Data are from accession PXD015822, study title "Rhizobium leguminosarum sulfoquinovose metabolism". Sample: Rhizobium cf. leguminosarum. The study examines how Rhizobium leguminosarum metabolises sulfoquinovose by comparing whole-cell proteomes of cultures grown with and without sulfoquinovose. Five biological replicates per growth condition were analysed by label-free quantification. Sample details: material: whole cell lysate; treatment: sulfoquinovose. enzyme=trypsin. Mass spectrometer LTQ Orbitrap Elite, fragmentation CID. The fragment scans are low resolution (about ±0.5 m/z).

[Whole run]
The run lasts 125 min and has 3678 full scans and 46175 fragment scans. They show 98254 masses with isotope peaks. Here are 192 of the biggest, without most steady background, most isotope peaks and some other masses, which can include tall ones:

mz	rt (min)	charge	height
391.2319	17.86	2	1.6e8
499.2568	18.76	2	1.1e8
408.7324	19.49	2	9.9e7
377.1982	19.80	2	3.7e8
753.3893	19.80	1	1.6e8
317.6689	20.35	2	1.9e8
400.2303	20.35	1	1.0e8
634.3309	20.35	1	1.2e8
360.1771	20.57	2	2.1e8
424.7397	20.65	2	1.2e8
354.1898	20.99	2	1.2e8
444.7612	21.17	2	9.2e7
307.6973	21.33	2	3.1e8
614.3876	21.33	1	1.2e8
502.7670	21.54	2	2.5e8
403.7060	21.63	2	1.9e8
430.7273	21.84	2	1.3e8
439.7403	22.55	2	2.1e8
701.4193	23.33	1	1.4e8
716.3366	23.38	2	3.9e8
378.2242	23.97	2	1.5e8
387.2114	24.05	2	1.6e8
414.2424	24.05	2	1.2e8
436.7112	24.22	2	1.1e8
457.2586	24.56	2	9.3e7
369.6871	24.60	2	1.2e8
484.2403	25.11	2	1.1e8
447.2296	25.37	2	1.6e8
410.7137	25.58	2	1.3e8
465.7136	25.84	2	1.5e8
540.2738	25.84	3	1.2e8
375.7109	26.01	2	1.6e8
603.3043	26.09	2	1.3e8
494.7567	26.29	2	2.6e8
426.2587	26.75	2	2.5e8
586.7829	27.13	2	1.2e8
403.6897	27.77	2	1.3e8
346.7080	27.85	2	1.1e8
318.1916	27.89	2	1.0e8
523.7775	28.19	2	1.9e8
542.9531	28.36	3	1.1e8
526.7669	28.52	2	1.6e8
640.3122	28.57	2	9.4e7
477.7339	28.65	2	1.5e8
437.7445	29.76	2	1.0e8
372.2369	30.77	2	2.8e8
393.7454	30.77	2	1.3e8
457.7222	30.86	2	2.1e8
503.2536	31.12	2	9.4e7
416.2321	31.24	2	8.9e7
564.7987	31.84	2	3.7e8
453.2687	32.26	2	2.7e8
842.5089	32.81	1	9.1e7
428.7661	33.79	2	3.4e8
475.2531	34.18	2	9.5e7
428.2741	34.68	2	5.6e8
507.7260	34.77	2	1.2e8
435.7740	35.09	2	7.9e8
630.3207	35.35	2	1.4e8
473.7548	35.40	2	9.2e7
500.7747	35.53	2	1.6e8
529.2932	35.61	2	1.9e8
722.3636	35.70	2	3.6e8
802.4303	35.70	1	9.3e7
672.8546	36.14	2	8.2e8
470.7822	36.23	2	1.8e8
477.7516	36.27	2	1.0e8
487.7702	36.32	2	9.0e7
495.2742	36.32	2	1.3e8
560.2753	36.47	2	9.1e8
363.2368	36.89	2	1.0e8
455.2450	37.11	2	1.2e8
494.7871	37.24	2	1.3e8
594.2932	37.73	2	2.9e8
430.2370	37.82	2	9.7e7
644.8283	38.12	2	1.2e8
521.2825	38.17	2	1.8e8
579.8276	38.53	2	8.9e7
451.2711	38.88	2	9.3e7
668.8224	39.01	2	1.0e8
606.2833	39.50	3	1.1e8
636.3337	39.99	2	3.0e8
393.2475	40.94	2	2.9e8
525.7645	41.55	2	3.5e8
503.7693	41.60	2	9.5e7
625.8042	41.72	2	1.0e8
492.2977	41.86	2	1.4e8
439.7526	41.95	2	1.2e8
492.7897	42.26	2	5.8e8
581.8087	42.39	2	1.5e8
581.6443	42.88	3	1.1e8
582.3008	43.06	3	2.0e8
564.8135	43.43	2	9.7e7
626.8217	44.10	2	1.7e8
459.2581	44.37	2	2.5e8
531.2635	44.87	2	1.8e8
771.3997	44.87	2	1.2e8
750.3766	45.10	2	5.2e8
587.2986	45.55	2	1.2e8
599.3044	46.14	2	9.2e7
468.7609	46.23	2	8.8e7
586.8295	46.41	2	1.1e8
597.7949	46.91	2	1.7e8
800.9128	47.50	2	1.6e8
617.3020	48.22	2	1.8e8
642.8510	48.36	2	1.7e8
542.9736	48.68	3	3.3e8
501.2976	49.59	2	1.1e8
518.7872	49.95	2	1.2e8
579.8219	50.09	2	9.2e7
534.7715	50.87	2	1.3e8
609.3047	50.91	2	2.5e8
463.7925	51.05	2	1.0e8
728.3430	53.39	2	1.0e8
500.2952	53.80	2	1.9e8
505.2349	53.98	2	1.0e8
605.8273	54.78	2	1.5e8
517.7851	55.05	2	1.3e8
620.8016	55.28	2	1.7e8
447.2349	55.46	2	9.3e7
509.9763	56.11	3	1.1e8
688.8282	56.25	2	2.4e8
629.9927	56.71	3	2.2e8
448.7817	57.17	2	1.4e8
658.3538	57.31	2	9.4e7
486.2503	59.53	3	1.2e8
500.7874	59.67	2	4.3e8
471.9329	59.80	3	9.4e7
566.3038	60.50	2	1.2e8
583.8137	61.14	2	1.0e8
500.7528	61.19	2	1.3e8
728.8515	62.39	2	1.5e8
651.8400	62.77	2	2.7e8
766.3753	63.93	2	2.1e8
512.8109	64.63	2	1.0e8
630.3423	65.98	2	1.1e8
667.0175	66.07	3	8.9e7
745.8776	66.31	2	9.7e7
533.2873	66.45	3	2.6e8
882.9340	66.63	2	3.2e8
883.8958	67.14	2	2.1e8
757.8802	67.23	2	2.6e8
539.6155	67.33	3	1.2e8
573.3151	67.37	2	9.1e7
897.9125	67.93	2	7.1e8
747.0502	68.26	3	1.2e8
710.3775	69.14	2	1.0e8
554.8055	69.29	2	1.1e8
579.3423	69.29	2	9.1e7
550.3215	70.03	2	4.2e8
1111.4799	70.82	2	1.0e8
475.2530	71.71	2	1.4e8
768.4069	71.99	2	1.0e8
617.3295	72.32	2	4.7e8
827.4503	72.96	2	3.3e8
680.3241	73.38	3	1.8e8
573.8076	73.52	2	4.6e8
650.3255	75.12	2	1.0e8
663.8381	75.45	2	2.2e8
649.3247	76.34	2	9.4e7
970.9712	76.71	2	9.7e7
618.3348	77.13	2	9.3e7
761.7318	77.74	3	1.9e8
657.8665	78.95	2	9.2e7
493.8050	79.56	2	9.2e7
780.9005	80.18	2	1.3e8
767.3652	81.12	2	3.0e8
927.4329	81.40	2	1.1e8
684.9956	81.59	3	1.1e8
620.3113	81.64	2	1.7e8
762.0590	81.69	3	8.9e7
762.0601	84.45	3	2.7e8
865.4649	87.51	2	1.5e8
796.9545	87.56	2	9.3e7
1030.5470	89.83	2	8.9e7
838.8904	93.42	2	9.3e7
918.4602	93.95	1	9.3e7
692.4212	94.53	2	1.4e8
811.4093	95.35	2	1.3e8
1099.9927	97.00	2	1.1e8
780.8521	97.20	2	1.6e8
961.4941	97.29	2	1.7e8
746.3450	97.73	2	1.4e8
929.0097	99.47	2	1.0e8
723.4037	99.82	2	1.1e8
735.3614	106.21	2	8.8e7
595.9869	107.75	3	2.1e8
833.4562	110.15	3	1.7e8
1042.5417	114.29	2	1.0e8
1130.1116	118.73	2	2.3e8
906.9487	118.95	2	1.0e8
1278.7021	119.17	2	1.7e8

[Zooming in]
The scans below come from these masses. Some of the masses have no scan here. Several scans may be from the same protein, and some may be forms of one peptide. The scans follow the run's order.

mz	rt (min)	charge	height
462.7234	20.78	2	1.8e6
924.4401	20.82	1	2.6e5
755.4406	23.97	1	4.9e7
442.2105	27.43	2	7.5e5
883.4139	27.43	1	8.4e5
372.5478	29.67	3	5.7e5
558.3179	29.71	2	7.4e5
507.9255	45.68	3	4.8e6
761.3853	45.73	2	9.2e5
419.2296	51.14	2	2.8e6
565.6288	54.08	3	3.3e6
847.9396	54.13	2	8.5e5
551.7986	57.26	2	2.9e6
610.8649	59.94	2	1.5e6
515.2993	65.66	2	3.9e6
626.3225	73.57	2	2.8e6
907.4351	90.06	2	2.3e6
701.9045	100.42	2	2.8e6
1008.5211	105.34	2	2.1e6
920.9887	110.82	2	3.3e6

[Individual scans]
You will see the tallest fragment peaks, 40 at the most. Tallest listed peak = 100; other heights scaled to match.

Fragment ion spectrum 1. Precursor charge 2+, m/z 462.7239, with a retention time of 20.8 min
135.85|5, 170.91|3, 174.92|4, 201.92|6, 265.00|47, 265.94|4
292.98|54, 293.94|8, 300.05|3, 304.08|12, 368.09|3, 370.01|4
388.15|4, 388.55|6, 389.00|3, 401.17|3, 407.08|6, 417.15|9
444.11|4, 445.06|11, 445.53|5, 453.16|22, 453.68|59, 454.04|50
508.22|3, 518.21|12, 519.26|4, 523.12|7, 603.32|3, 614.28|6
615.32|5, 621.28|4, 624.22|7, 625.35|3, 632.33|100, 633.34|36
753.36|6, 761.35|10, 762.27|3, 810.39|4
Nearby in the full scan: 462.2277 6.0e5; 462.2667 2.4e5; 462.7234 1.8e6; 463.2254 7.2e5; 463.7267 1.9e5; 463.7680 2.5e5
Ions assigned:
174.92,y1+ +R
304.08,y2+ +E
417.15,y3+ +L
518.21,y4+ +T
632.33,y5+ +N
761.35,y6+ +E
292.98,b2+ +YE
407.08,b3+ +N
508.22,b4+ +T
621.28,b5+ +L
614.28,y5-H2O+
603.32,b5-H2O+
265.00,a2+
453.68,prec-H2O++
519.26,y4+ isotope
633.34,y5+ isotope
762.27,y6+ isotope
Plausible peptides: {"YENTLER": 0.99}
Protein: Carboxy terminal-processing peptidase (HLI17_14540, A0A7Y2R597, Rhizobium laguerreae)

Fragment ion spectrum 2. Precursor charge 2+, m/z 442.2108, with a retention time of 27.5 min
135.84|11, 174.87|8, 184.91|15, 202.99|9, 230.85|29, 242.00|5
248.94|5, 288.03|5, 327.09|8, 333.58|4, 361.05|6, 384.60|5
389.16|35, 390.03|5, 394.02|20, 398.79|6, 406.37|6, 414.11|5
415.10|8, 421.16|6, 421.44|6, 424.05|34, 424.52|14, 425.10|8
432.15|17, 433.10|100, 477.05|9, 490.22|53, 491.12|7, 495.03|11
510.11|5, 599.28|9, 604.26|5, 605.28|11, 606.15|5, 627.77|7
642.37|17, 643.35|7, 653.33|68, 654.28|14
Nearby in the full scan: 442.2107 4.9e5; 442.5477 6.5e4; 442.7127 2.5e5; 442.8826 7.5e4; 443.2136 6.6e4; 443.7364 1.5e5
Ions assigned:
288.03,y2+ +IR
389.16,y3+ +T
490.22,y4+ +T
653.33,y5+ +Y
327.09,y5++
384.60,y6++ +D
230.85,b2+ +DD
394.02,b3+ +Y
495.03,b4+ +T
477.05,b4-H2O+
202.99,a2+
433.10,prec-H2O++
135.84,imm. Y
390.03,y3+ isotope
491.12,y4+ isotope
654.28,y5+ isotope
Plausible peptides: {"DDYTTIR": 0.99}
Protein: Carboxy terminal-processing peptidase (HLI17_14540, A0A7Y2R597, Rhizobium laguerreae)

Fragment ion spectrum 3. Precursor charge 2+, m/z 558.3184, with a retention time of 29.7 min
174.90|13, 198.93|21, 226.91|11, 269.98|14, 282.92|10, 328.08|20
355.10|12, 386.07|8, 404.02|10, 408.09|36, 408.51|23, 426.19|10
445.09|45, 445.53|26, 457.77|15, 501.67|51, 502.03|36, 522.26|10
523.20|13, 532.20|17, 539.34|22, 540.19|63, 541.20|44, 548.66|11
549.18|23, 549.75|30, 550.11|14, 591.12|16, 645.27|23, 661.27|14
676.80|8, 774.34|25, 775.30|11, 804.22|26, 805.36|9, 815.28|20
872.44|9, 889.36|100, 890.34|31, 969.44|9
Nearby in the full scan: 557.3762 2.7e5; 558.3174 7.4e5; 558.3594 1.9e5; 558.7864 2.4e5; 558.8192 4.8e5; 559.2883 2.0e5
Ions assigned:
404.02,y3+ +QEK
532.20,y4+ +K
645.27,y5+ +L
774.34,y6+ +E
889.36,y7+ +D
445.09,y7++
501.67,y8++ +L
226.91,b2+ +LL
969.44,b8+
386.07,y3-H2O+
872.44,y7-NH3+
198.93,a2+
549.18,prec-H2O++
775.30,y6+ isotope
890.34,y7+ isotope
Plausible peptides: {"LLDELKQEK": 0.99}
Protein: Carboxy terminal-processing peptidase (HLI17_14540, A0A7Y2R597, Rhizobium laguerreae)

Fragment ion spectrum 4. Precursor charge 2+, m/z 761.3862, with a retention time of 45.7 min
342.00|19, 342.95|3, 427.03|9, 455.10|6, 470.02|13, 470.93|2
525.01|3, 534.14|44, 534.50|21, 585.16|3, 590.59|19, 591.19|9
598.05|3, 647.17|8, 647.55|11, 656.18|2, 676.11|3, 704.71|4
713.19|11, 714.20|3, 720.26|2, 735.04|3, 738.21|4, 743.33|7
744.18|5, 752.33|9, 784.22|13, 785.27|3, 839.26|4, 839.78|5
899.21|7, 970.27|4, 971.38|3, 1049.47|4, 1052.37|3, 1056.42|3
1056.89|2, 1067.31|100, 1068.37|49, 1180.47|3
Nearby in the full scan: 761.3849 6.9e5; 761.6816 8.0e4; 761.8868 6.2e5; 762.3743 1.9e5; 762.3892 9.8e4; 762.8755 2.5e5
Ions assigned:
470.02,y4+
585.16,y5+ +D
656.18,y6+ +A
713.19,y7+ +G
784.22,y8+ +A
899.21,y9+ +D
970.27,y10+ +A
1067.31,y11+ +P
534.50,y11++
1180.47,y12+ +L
590.59,y12++
647.55,y13++ +I
704.71,y14++ +D
342.00,b3+ +LDI
455.10,b4+ +L
738.21,b7+ +PAD
1052.37,b11+
720.26,b7-H2O+
427.03,a4+
752.33,prec-H2O++
470.93,y4+ isotope
714.20,y7+ isotope
785.27,y8+ isotope
1068.37,y11+ isotope
Plausible peptides: {"LDILPADAGADGTHR": 0.99}
Protein: Carboxy terminal-processing peptidase (HLI17_14540, A0A7Y2R597, Rhizobium laguerreae)

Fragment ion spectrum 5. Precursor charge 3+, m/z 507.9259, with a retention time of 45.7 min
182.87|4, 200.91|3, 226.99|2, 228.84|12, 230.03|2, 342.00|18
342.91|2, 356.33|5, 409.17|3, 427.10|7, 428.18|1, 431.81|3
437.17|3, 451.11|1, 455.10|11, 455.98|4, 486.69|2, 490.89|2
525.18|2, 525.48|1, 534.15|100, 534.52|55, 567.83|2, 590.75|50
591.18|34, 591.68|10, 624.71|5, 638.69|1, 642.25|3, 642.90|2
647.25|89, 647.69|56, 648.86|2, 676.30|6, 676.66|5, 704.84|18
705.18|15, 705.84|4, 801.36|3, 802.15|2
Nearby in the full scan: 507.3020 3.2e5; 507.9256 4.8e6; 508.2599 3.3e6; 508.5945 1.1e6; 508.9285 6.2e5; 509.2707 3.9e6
The same neutral mass as scan 4, in a different charge state and at about the same time. Shared peaks include scan 4's b3+, b4+, y11++, y12++, y13++ and y14++.
Ions assigned:
534.15,y11++
590.75,y12++ +L
647.25,y13++ +I
704.84,y14++ +D
228.84,b2+ +LD
342.00,b3+ +I
455.10,b4+ +L
525.18,y11-H2O++
437.17,b4-H2O+
200.91,a2+
427.10,a4+
455.98,b4+ isotope
Plausible peptides: {"LDILPADAGADGTHR": 0.90}
Protein: Carboxy terminal-processing peptidase (HLI17_14540, A0A7Y2R597, Rhizobium laguerreae)

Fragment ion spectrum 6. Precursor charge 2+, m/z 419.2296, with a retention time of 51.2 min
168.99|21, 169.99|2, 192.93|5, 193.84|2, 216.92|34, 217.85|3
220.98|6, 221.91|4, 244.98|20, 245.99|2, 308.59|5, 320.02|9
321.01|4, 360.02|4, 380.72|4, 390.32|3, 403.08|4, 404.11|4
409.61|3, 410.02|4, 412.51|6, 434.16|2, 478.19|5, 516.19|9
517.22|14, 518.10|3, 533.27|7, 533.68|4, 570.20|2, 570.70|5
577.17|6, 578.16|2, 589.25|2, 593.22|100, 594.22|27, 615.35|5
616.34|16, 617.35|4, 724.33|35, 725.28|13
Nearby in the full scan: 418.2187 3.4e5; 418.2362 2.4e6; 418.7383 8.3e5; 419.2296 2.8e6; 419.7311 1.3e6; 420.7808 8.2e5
Ions assigned:
478.19,y4+
593.22,y5+ +D
724.33,y6+ +M
244.98,b2+ +IM
360.02,b3+ +D
216.92,a2+
403.08,a4+
594.22,y5+ isotope
725.28,y6+ isotope
Plausible peptides: {"IMDAFIK": 0.60, "anything else": 0.40}
Protein: Carboxy terminal-processing peptidase (HLI17_14540, A0A7Y2R597, Rhizobium laguerreae), if the peptide is right

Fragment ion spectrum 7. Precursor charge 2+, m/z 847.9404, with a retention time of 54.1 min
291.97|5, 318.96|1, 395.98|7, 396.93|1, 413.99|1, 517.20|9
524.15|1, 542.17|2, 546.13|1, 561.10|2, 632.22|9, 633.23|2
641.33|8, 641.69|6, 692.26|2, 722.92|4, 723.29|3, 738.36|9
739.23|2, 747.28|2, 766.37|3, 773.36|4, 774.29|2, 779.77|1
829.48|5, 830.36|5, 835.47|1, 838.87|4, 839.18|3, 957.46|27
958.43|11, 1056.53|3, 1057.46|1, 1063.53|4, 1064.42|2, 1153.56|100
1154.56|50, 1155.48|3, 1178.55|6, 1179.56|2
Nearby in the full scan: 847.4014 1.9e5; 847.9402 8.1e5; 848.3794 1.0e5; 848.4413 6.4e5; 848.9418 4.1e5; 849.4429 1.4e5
Ions assigned:
517.20,y5+
632.22,y6+ +D
957.46,y9+ +PLD
1056.53,y10+ +V
1153.56,y11+ +P
641.33,y12++ +K
722.92,y13++ +Y
766.37,y14++ +S
542.17,b4+
738.36,b6+ +PV
835.47,b7+ +P
1063.53,b9+ +LD
1178.55,b10+ +D
395.98,b3-H2O+
838.87,prec-H2O++
396.93,b3-H2O+ isotope
633.23,y6+ isotope
739.23,b6+ isotope
958.43,y9+ isotope
1057.46,y10+ isotope
1064.42,b9+ isotope
1154.56,y11+ isotope
1179.56,b10+ isotope
Plausible peptides: {"YSYKPVPLDDALSAR": 0.99}
Protein: Carboxy terminal-processing peptidase (HLI17_14540, A0A7Y2R597, Rhizobium laguerreae)

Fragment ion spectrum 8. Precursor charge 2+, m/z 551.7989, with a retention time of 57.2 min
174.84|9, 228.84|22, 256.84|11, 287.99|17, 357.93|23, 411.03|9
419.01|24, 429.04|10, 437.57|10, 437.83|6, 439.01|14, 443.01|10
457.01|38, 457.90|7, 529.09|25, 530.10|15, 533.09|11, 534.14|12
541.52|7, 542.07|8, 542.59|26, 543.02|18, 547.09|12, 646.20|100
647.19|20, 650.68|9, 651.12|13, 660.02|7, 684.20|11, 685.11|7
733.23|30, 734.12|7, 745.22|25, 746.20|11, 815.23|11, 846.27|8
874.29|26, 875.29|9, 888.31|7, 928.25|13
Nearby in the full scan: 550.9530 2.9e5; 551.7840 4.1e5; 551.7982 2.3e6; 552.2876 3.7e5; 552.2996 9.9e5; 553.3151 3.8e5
Ions assigned:
174.84,y1+ +R
287.99,y2+ +I
419.01,y3+ +M
547.09,y4+ +Q
646.20,y5+ +V
745.22,y6+ +V
874.29,y7+ +E
437.57,y7++
228.84,b2+ +LD
357.93,b3+ +E
457.01,b4+ +V
684.20,b6+ +VQ
815.23,b7+ +M
928.25,b8+ +I
529.09,y4-H2O+
439.01,b4-H2O+
542.59,prec-H2O++
457.90,b4+ isotope
647.19,y5+ isotope
746.20,y6+ isotope
875.29,y7+ isotope
Plausible peptides: {"LDEVVQMIR": 0.99}
Protein: Carboxy terminal-processing peptidase (HLI17_14540, A0A7Y2R597, Rhizobium laguerreae)

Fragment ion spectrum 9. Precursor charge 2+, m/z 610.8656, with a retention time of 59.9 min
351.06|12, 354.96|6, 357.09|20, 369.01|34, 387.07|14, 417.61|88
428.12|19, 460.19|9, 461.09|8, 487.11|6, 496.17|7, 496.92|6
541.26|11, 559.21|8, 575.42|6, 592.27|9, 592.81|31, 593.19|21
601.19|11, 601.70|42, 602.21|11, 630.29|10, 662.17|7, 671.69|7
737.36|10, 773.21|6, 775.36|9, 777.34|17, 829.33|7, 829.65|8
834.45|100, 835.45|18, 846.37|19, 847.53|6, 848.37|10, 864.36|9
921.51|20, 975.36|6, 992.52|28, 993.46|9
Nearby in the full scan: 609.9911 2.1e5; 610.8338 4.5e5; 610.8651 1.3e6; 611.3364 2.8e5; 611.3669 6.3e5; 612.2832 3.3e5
Ions assigned:
357.09,y3+ +PLK
428.12,y4+ +A
541.26,y5+ +L
737.36,y7+ +PV
834.45,y8+ +P
417.61,y8++
921.51,y9+ +S
992.52,y10+ +A
387.07,b4+
864.36,b9+
662.17,b7-H2O+
775.36,b8-H2O+
846.37,b9-H2O+
369.01,b4-H2O+ or y7++
601.70,prec-H2O++
835.45,y8+ isotope
847.53,b9-H2O+ isotope
993.46,y10+ isotope
Plausible peptides: {"EVASPPVLAPLK": 0.99}
Protein: Carboxy terminal-processing peptidase (HLI17_14540, A0A7Y2R597, Rhizobium laguerreae)

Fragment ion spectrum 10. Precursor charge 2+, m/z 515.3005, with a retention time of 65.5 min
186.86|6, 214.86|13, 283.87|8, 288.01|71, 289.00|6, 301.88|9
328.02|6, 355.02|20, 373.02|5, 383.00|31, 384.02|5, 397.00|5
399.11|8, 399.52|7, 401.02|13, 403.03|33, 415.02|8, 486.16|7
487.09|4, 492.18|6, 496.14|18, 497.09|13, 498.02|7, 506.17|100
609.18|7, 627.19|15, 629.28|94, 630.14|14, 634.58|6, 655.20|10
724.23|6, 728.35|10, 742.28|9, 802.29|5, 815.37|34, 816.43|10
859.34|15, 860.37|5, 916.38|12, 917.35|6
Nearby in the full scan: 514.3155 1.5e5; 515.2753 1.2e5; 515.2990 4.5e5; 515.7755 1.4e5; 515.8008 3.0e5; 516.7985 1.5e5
Ions assigned:
288.01,y2+ +LR
403.03,y3+ +D
629.28,y5+ +LI
728.35,y6+ +V
815.37,y7+ +S
214.86,b2+ +VD
301.88,b3+ +S
401.02,b4+ +V
627.19,b6+ +LI
742.28,b7+ +D
399.11,y7-H2O++
283.87,b3-H2O+
383.00,b4-H2O+
496.14,b5-H2O+
609.18,b6-H2O+
724.23,b7-H2O+
186.86,a2+
373.02,a4+
486.16,a5+
506.17,prec-H2O++
630.14,y5+ isotope
816.43,y7+ isotope
Plausible peptides: {"VDSVLIDLR": 0.75, "anything else": 0.25}
Protein: Carboxy terminal-processing peptidase (HLI17_14540, A0A7Y2R597, Rhizobium laguerreae), if the peptide is right

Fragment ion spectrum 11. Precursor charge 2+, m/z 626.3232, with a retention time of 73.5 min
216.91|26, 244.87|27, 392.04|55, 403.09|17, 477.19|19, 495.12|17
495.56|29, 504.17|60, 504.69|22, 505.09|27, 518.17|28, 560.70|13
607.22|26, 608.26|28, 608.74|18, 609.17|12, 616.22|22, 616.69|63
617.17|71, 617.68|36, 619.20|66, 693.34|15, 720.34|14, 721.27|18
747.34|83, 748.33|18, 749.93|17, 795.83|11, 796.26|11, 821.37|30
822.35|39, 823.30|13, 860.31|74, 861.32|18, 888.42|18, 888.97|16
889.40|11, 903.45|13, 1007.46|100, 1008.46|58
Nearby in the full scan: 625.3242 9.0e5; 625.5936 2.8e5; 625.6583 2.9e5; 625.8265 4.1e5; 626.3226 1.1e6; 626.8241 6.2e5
Ions assigned:
403.09,y3+ +IDR
518.17,y4+ +D
619.20,y5+ +T
747.34,y6+ +Q
860.31,y7+ +L
1007.46,y8+ +F
504.17,y8++
560.70,y9++ +L
244.87,b2+ +ML
392.04,b3+ +F
616.22,b5-NH3+
216.91,a2+
477.19,a4+
617.17,prec-H2O++
748.33,y6+ isotope
861.32,y7+ isotope
1008.46,y8+ isotope
Plausible peptides: {"MLFLQTDIDR": 0.99}
Protein: Carboxy terminal-processing peptidase (HLI17_14540, A0A7Y2R597, Rhizobium laguerreae)

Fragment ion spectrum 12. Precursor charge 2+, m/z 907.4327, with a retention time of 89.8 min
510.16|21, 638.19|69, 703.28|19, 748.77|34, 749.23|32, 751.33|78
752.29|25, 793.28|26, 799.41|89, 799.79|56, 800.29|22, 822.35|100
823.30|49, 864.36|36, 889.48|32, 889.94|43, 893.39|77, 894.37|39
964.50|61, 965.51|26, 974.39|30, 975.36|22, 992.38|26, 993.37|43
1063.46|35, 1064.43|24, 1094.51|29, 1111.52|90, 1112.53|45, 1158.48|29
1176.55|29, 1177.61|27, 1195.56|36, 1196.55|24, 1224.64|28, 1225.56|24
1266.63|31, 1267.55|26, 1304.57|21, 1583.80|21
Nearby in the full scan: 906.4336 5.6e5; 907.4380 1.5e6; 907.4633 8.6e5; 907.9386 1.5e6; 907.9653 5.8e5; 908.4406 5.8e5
Ions assigned:
510.16,y4+
638.19,y5+ +Q
751.33,y6+ +I
822.35,y7+ +A
893.39,y8+ +A
964.50,y9+ +A
1111.52,y10+ +F
1224.64,y11+ +I
799.79,y15++
703.28,b8+
992.38,b11+ +FAA
1063.46,b12+ +A
1176.55,b13+ +I
1304.57,b14+ +Q
1094.51,y10-NH3+
974.39,b11-H2O+
1158.48,b13-H2O+
752.29,y6+ isotope
823.30,y7+ isotope
894.37,y8+ isotope
965.51,y9+ isotope
975.36,b11-H2O+ isotope
1064.43,b12+ isotope
1112.53,y10+ isotope
1177.61,b13+ isotope
1225.56,y11+ isotope
Plausible peptides: {"GSASASEIFAAAIQDYGR": 0.90}
Protein: Carboxy terminal-processing peptidase (HLI17_14540, A0A7Y2R597, Rhizobium laguerreae)

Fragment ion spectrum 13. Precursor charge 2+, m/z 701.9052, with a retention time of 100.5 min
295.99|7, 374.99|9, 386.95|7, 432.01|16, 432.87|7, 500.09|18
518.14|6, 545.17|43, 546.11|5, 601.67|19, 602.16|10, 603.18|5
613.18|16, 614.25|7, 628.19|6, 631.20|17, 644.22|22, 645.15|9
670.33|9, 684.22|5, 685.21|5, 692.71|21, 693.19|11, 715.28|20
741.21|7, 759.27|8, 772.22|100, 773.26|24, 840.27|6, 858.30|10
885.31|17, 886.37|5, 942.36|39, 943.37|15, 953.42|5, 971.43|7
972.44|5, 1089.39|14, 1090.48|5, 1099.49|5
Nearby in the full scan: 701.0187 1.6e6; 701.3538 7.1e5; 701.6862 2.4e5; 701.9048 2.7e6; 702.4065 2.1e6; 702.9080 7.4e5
Ions assigned:
432.01,y3+ +QER
545.17,y4+ +L
644.22,y5+ +V
715.28,y6+ +A
772.22,y7+ +G
885.31,y8+ +I
942.36,y9+ +G
1089.39,y10+ +F
601.67,y11++ +L
518.14,b5+
631.20,b6+ +I
759.27,b8+ +GA
858.30,b9+ +V
971.43,b10+ +L
1099.49,b11+ +Q
295.99,b3-H2O+
500.09,b5-H2O+
613.18,b6-H2O+
670.33,b7-H2O+
741.21,b8-H2O+
840.27,b9-H2O+
953.42,b10-H2O+
692.71,prec-H2O++
546.11,y4+ isotope
614.25,b6-H2O+ isotope
645.15,y5+ isotope
773.26,y7+ isotope
886.37,y8+ isotope
943.37,y9+ isotope
972.44,b10+ isotope
1090.48,y10+ isotope
Plausible peptides: {"LSLFGIGAVLQER": 0.99}
Protein: Carboxy terminal-processing peptidase (HLI17_14540, A0A7Y2R597, Rhizobium laguerreae)

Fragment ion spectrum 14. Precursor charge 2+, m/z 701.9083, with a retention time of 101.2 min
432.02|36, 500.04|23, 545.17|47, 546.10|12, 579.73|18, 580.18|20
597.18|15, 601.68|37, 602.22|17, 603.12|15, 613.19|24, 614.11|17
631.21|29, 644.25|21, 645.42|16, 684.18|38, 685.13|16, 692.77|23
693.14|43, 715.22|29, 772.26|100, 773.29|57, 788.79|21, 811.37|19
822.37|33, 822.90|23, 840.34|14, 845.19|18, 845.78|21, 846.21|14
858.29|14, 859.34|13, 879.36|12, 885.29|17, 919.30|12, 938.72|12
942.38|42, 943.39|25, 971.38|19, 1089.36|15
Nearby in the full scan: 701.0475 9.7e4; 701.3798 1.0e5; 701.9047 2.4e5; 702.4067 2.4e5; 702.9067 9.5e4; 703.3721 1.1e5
The same precursor as scan 13. The peaks in common include that scan's y4+, y5+, y6+, y7+, y8+, y9+, y10+ and y11++.
Ions assigned:
432.02,y3+ +QER
545.17,y4+ +L
644.25,y5+ +V
715.22,y6+ +A
772.26,y7+ +G
885.29,y8+ +I
942.38,y9+ +G
1089.36,y10+ +F
601.68,y11++ +L
631.21,b6+
858.29,b9+ +GAV
971.38,b10+ +L
500.04,b5-H2O+
613.19,b6-H2O+
840.34,b9-H2O+
693.14,prec-H2O++
546.10,y4+ isotope
773.29,y7+ isotope
943.39,y9+ isotope
Plausible peptides: {"LSLFGIGAVLQER": 0.99}
Protein: Carboxy terminal-processing peptidase (HLI17_14540, A0A7Y2R597, Rhizobium laguerreae)

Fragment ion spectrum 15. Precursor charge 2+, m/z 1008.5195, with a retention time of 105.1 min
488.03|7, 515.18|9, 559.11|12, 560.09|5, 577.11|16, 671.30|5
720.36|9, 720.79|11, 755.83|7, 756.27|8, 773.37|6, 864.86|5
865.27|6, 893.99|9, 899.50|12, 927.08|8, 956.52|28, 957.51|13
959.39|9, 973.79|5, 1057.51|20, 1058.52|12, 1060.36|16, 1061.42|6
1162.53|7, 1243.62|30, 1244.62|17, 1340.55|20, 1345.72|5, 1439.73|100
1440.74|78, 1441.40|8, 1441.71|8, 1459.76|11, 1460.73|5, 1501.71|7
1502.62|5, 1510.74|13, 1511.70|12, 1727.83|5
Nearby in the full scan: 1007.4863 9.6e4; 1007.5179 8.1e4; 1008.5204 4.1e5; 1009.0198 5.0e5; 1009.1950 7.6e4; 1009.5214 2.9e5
Ions assigned:
515.18,y4+
671.30,y6+ +GV
899.50,y8+ +PM
956.52,y9+ +G
1057.51,y10+ +T
1243.62,y11+ +W
1439.73,y13+ +PV
720.79,y13++
1510.74,y14+ +A
755.83,y14++
864.86,y16++ +FA
577.11,b6+
773.37,b8+ +PV
959.39,b9+ +W
1060.36,b10+ +T
1345.72,b13+ +GPM
1501.71,b15+ +GV
1727.83,b17+ +LI
488.03,b5-H2O+
559.11,b6-H2O+
560.09,b6-H2O+ isotope
957.51,y9+ isotope
1058.52,y10+ isotope
1061.42,b10+ isotope
1244.62,y11+ isotope
1440.74,y13+ isotope
1502.62,b15+ isotope
1511.70,y14+ isotope
Plausible peptides: {"SAEFAAPVWTGPMGVLINR": 0.99}
Protein: Carboxy terminal-processing peptidase (HLI17_14540, A0A7Y2R597, Rhizobium laguerreae)

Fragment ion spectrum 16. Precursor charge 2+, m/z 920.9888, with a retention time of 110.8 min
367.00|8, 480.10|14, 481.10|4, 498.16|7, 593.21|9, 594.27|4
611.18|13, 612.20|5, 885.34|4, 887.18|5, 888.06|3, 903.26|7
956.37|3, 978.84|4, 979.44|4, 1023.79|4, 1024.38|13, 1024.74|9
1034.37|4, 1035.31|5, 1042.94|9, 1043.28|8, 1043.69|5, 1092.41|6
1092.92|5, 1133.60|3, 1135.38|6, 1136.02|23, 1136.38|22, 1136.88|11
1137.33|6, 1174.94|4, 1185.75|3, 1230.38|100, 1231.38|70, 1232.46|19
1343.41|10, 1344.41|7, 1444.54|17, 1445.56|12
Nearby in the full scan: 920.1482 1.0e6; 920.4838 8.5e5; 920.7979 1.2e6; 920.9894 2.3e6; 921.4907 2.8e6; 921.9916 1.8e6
Ions assigned:
480.10,y4+
887.18,y7+ +YED
1034.37,y8+ +F
1230.38,y10+ +PV
1343.41,y11+ +L
1444.54,y12+ +T
498.16,b5+
611.18,b6+ +L
593.21,b6-H2O+
481.10,y4+ isotope
612.20,b6+ isotope
888.06,y7+ isotope
1231.38,y10+ isotope
1344.41,y11+ isotope
1445.56,y12+ isotope
Plausible peptides: {"IGIITLPVFYEDFDAK": 0.90}
Protein: Carboxy terminal-processing peptidase (HLI17_14540, A0A7Y2R597, Rhizobium laguerreae)

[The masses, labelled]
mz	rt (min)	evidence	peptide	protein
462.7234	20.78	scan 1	YENTLER	Carboxy terminal-processing peptidase (A0A7Y2R597)
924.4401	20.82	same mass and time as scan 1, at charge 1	YENTLER	Carboxy terminal-processing peptidase (A0A7Y2R597)
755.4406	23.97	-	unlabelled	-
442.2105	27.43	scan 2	DDYTTIR	Carboxy terminal-processing peptidase (A0A7Y2R597)
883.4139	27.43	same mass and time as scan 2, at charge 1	DDYTTIR	Carboxy terminal-processing peptidase (A0A7Y2R597)
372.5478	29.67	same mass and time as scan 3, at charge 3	LLDELKQEK	Carboxy terminal-processing peptidase (A0A7Y2R597)
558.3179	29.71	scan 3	LLDELKQEK	Carboxy terminal-processing peptidase (A0A7Y2R597)
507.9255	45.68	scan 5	LDILPADAGADGTHR	Carboxy terminal-processing peptidase (A0A7Y2R597)
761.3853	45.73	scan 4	LDILPADAGADGTHR	Carboxy terminal-processing peptidase (A0A7Y2R597)
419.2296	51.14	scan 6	IMDAFIK (uncertain)	Carboxy terminal-processing peptidase (A0A7Y2R597), if the peptide is right
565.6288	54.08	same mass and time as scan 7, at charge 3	YSYKPVPLDDALSAR	Carboxy terminal-processing peptidase (A0A7Y2R597)
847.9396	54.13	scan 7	YSYKPVPLDDALSAR	Carboxy terminal-processing peptidase (A0A7Y2R597)
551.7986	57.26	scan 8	LDEVVQMIR	Carboxy terminal-processing peptidase (A0A7Y2R597)
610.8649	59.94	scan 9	EVASPPVLAPLK	Carboxy terminal-processing peptidase (A0A7Y2R597)
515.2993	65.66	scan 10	VDSVLIDLR (uncertain)	Carboxy terminal-processing peptidase (A0A7Y2R597), if the peptide is right
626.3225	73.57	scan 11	MLFLQTDIDR	Carboxy terminal-processing peptidase (A0A7Y2R597)
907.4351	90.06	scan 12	GSASASEIFAAAIQDYGR	Carboxy terminal-processing peptidase (A0A7Y2R597)
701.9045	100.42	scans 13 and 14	LSLFGIGAVLQER	Carboxy terminal-processing peptidase (A0A7Y2R597)
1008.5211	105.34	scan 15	SAEFAAPVWTGPMGVLINR	Carboxy terminal-processing peptidase (A0A7Y2R597)
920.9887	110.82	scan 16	IGIITLPVFYEDFDAK	Carboxy terminal-processing peptidase (A0A7Y2R597)

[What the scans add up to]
- Scans 1, 2, 3, 4, 5, 7, 8, 9, 11, 12, 13, 14, 15 and 16: 12 peptides of Carboxy terminal-processing peptidase (HLI17_14540, A0A7Y2R597, Rhizobium laguerreae). These scans cover residues 21-32, 48-62, 76-85, 188-194, 236-255, 294-302, 311-325, 357-372, 389-397 and 443-479 of its 704 residues. Scans 6 and 10 may belong here too.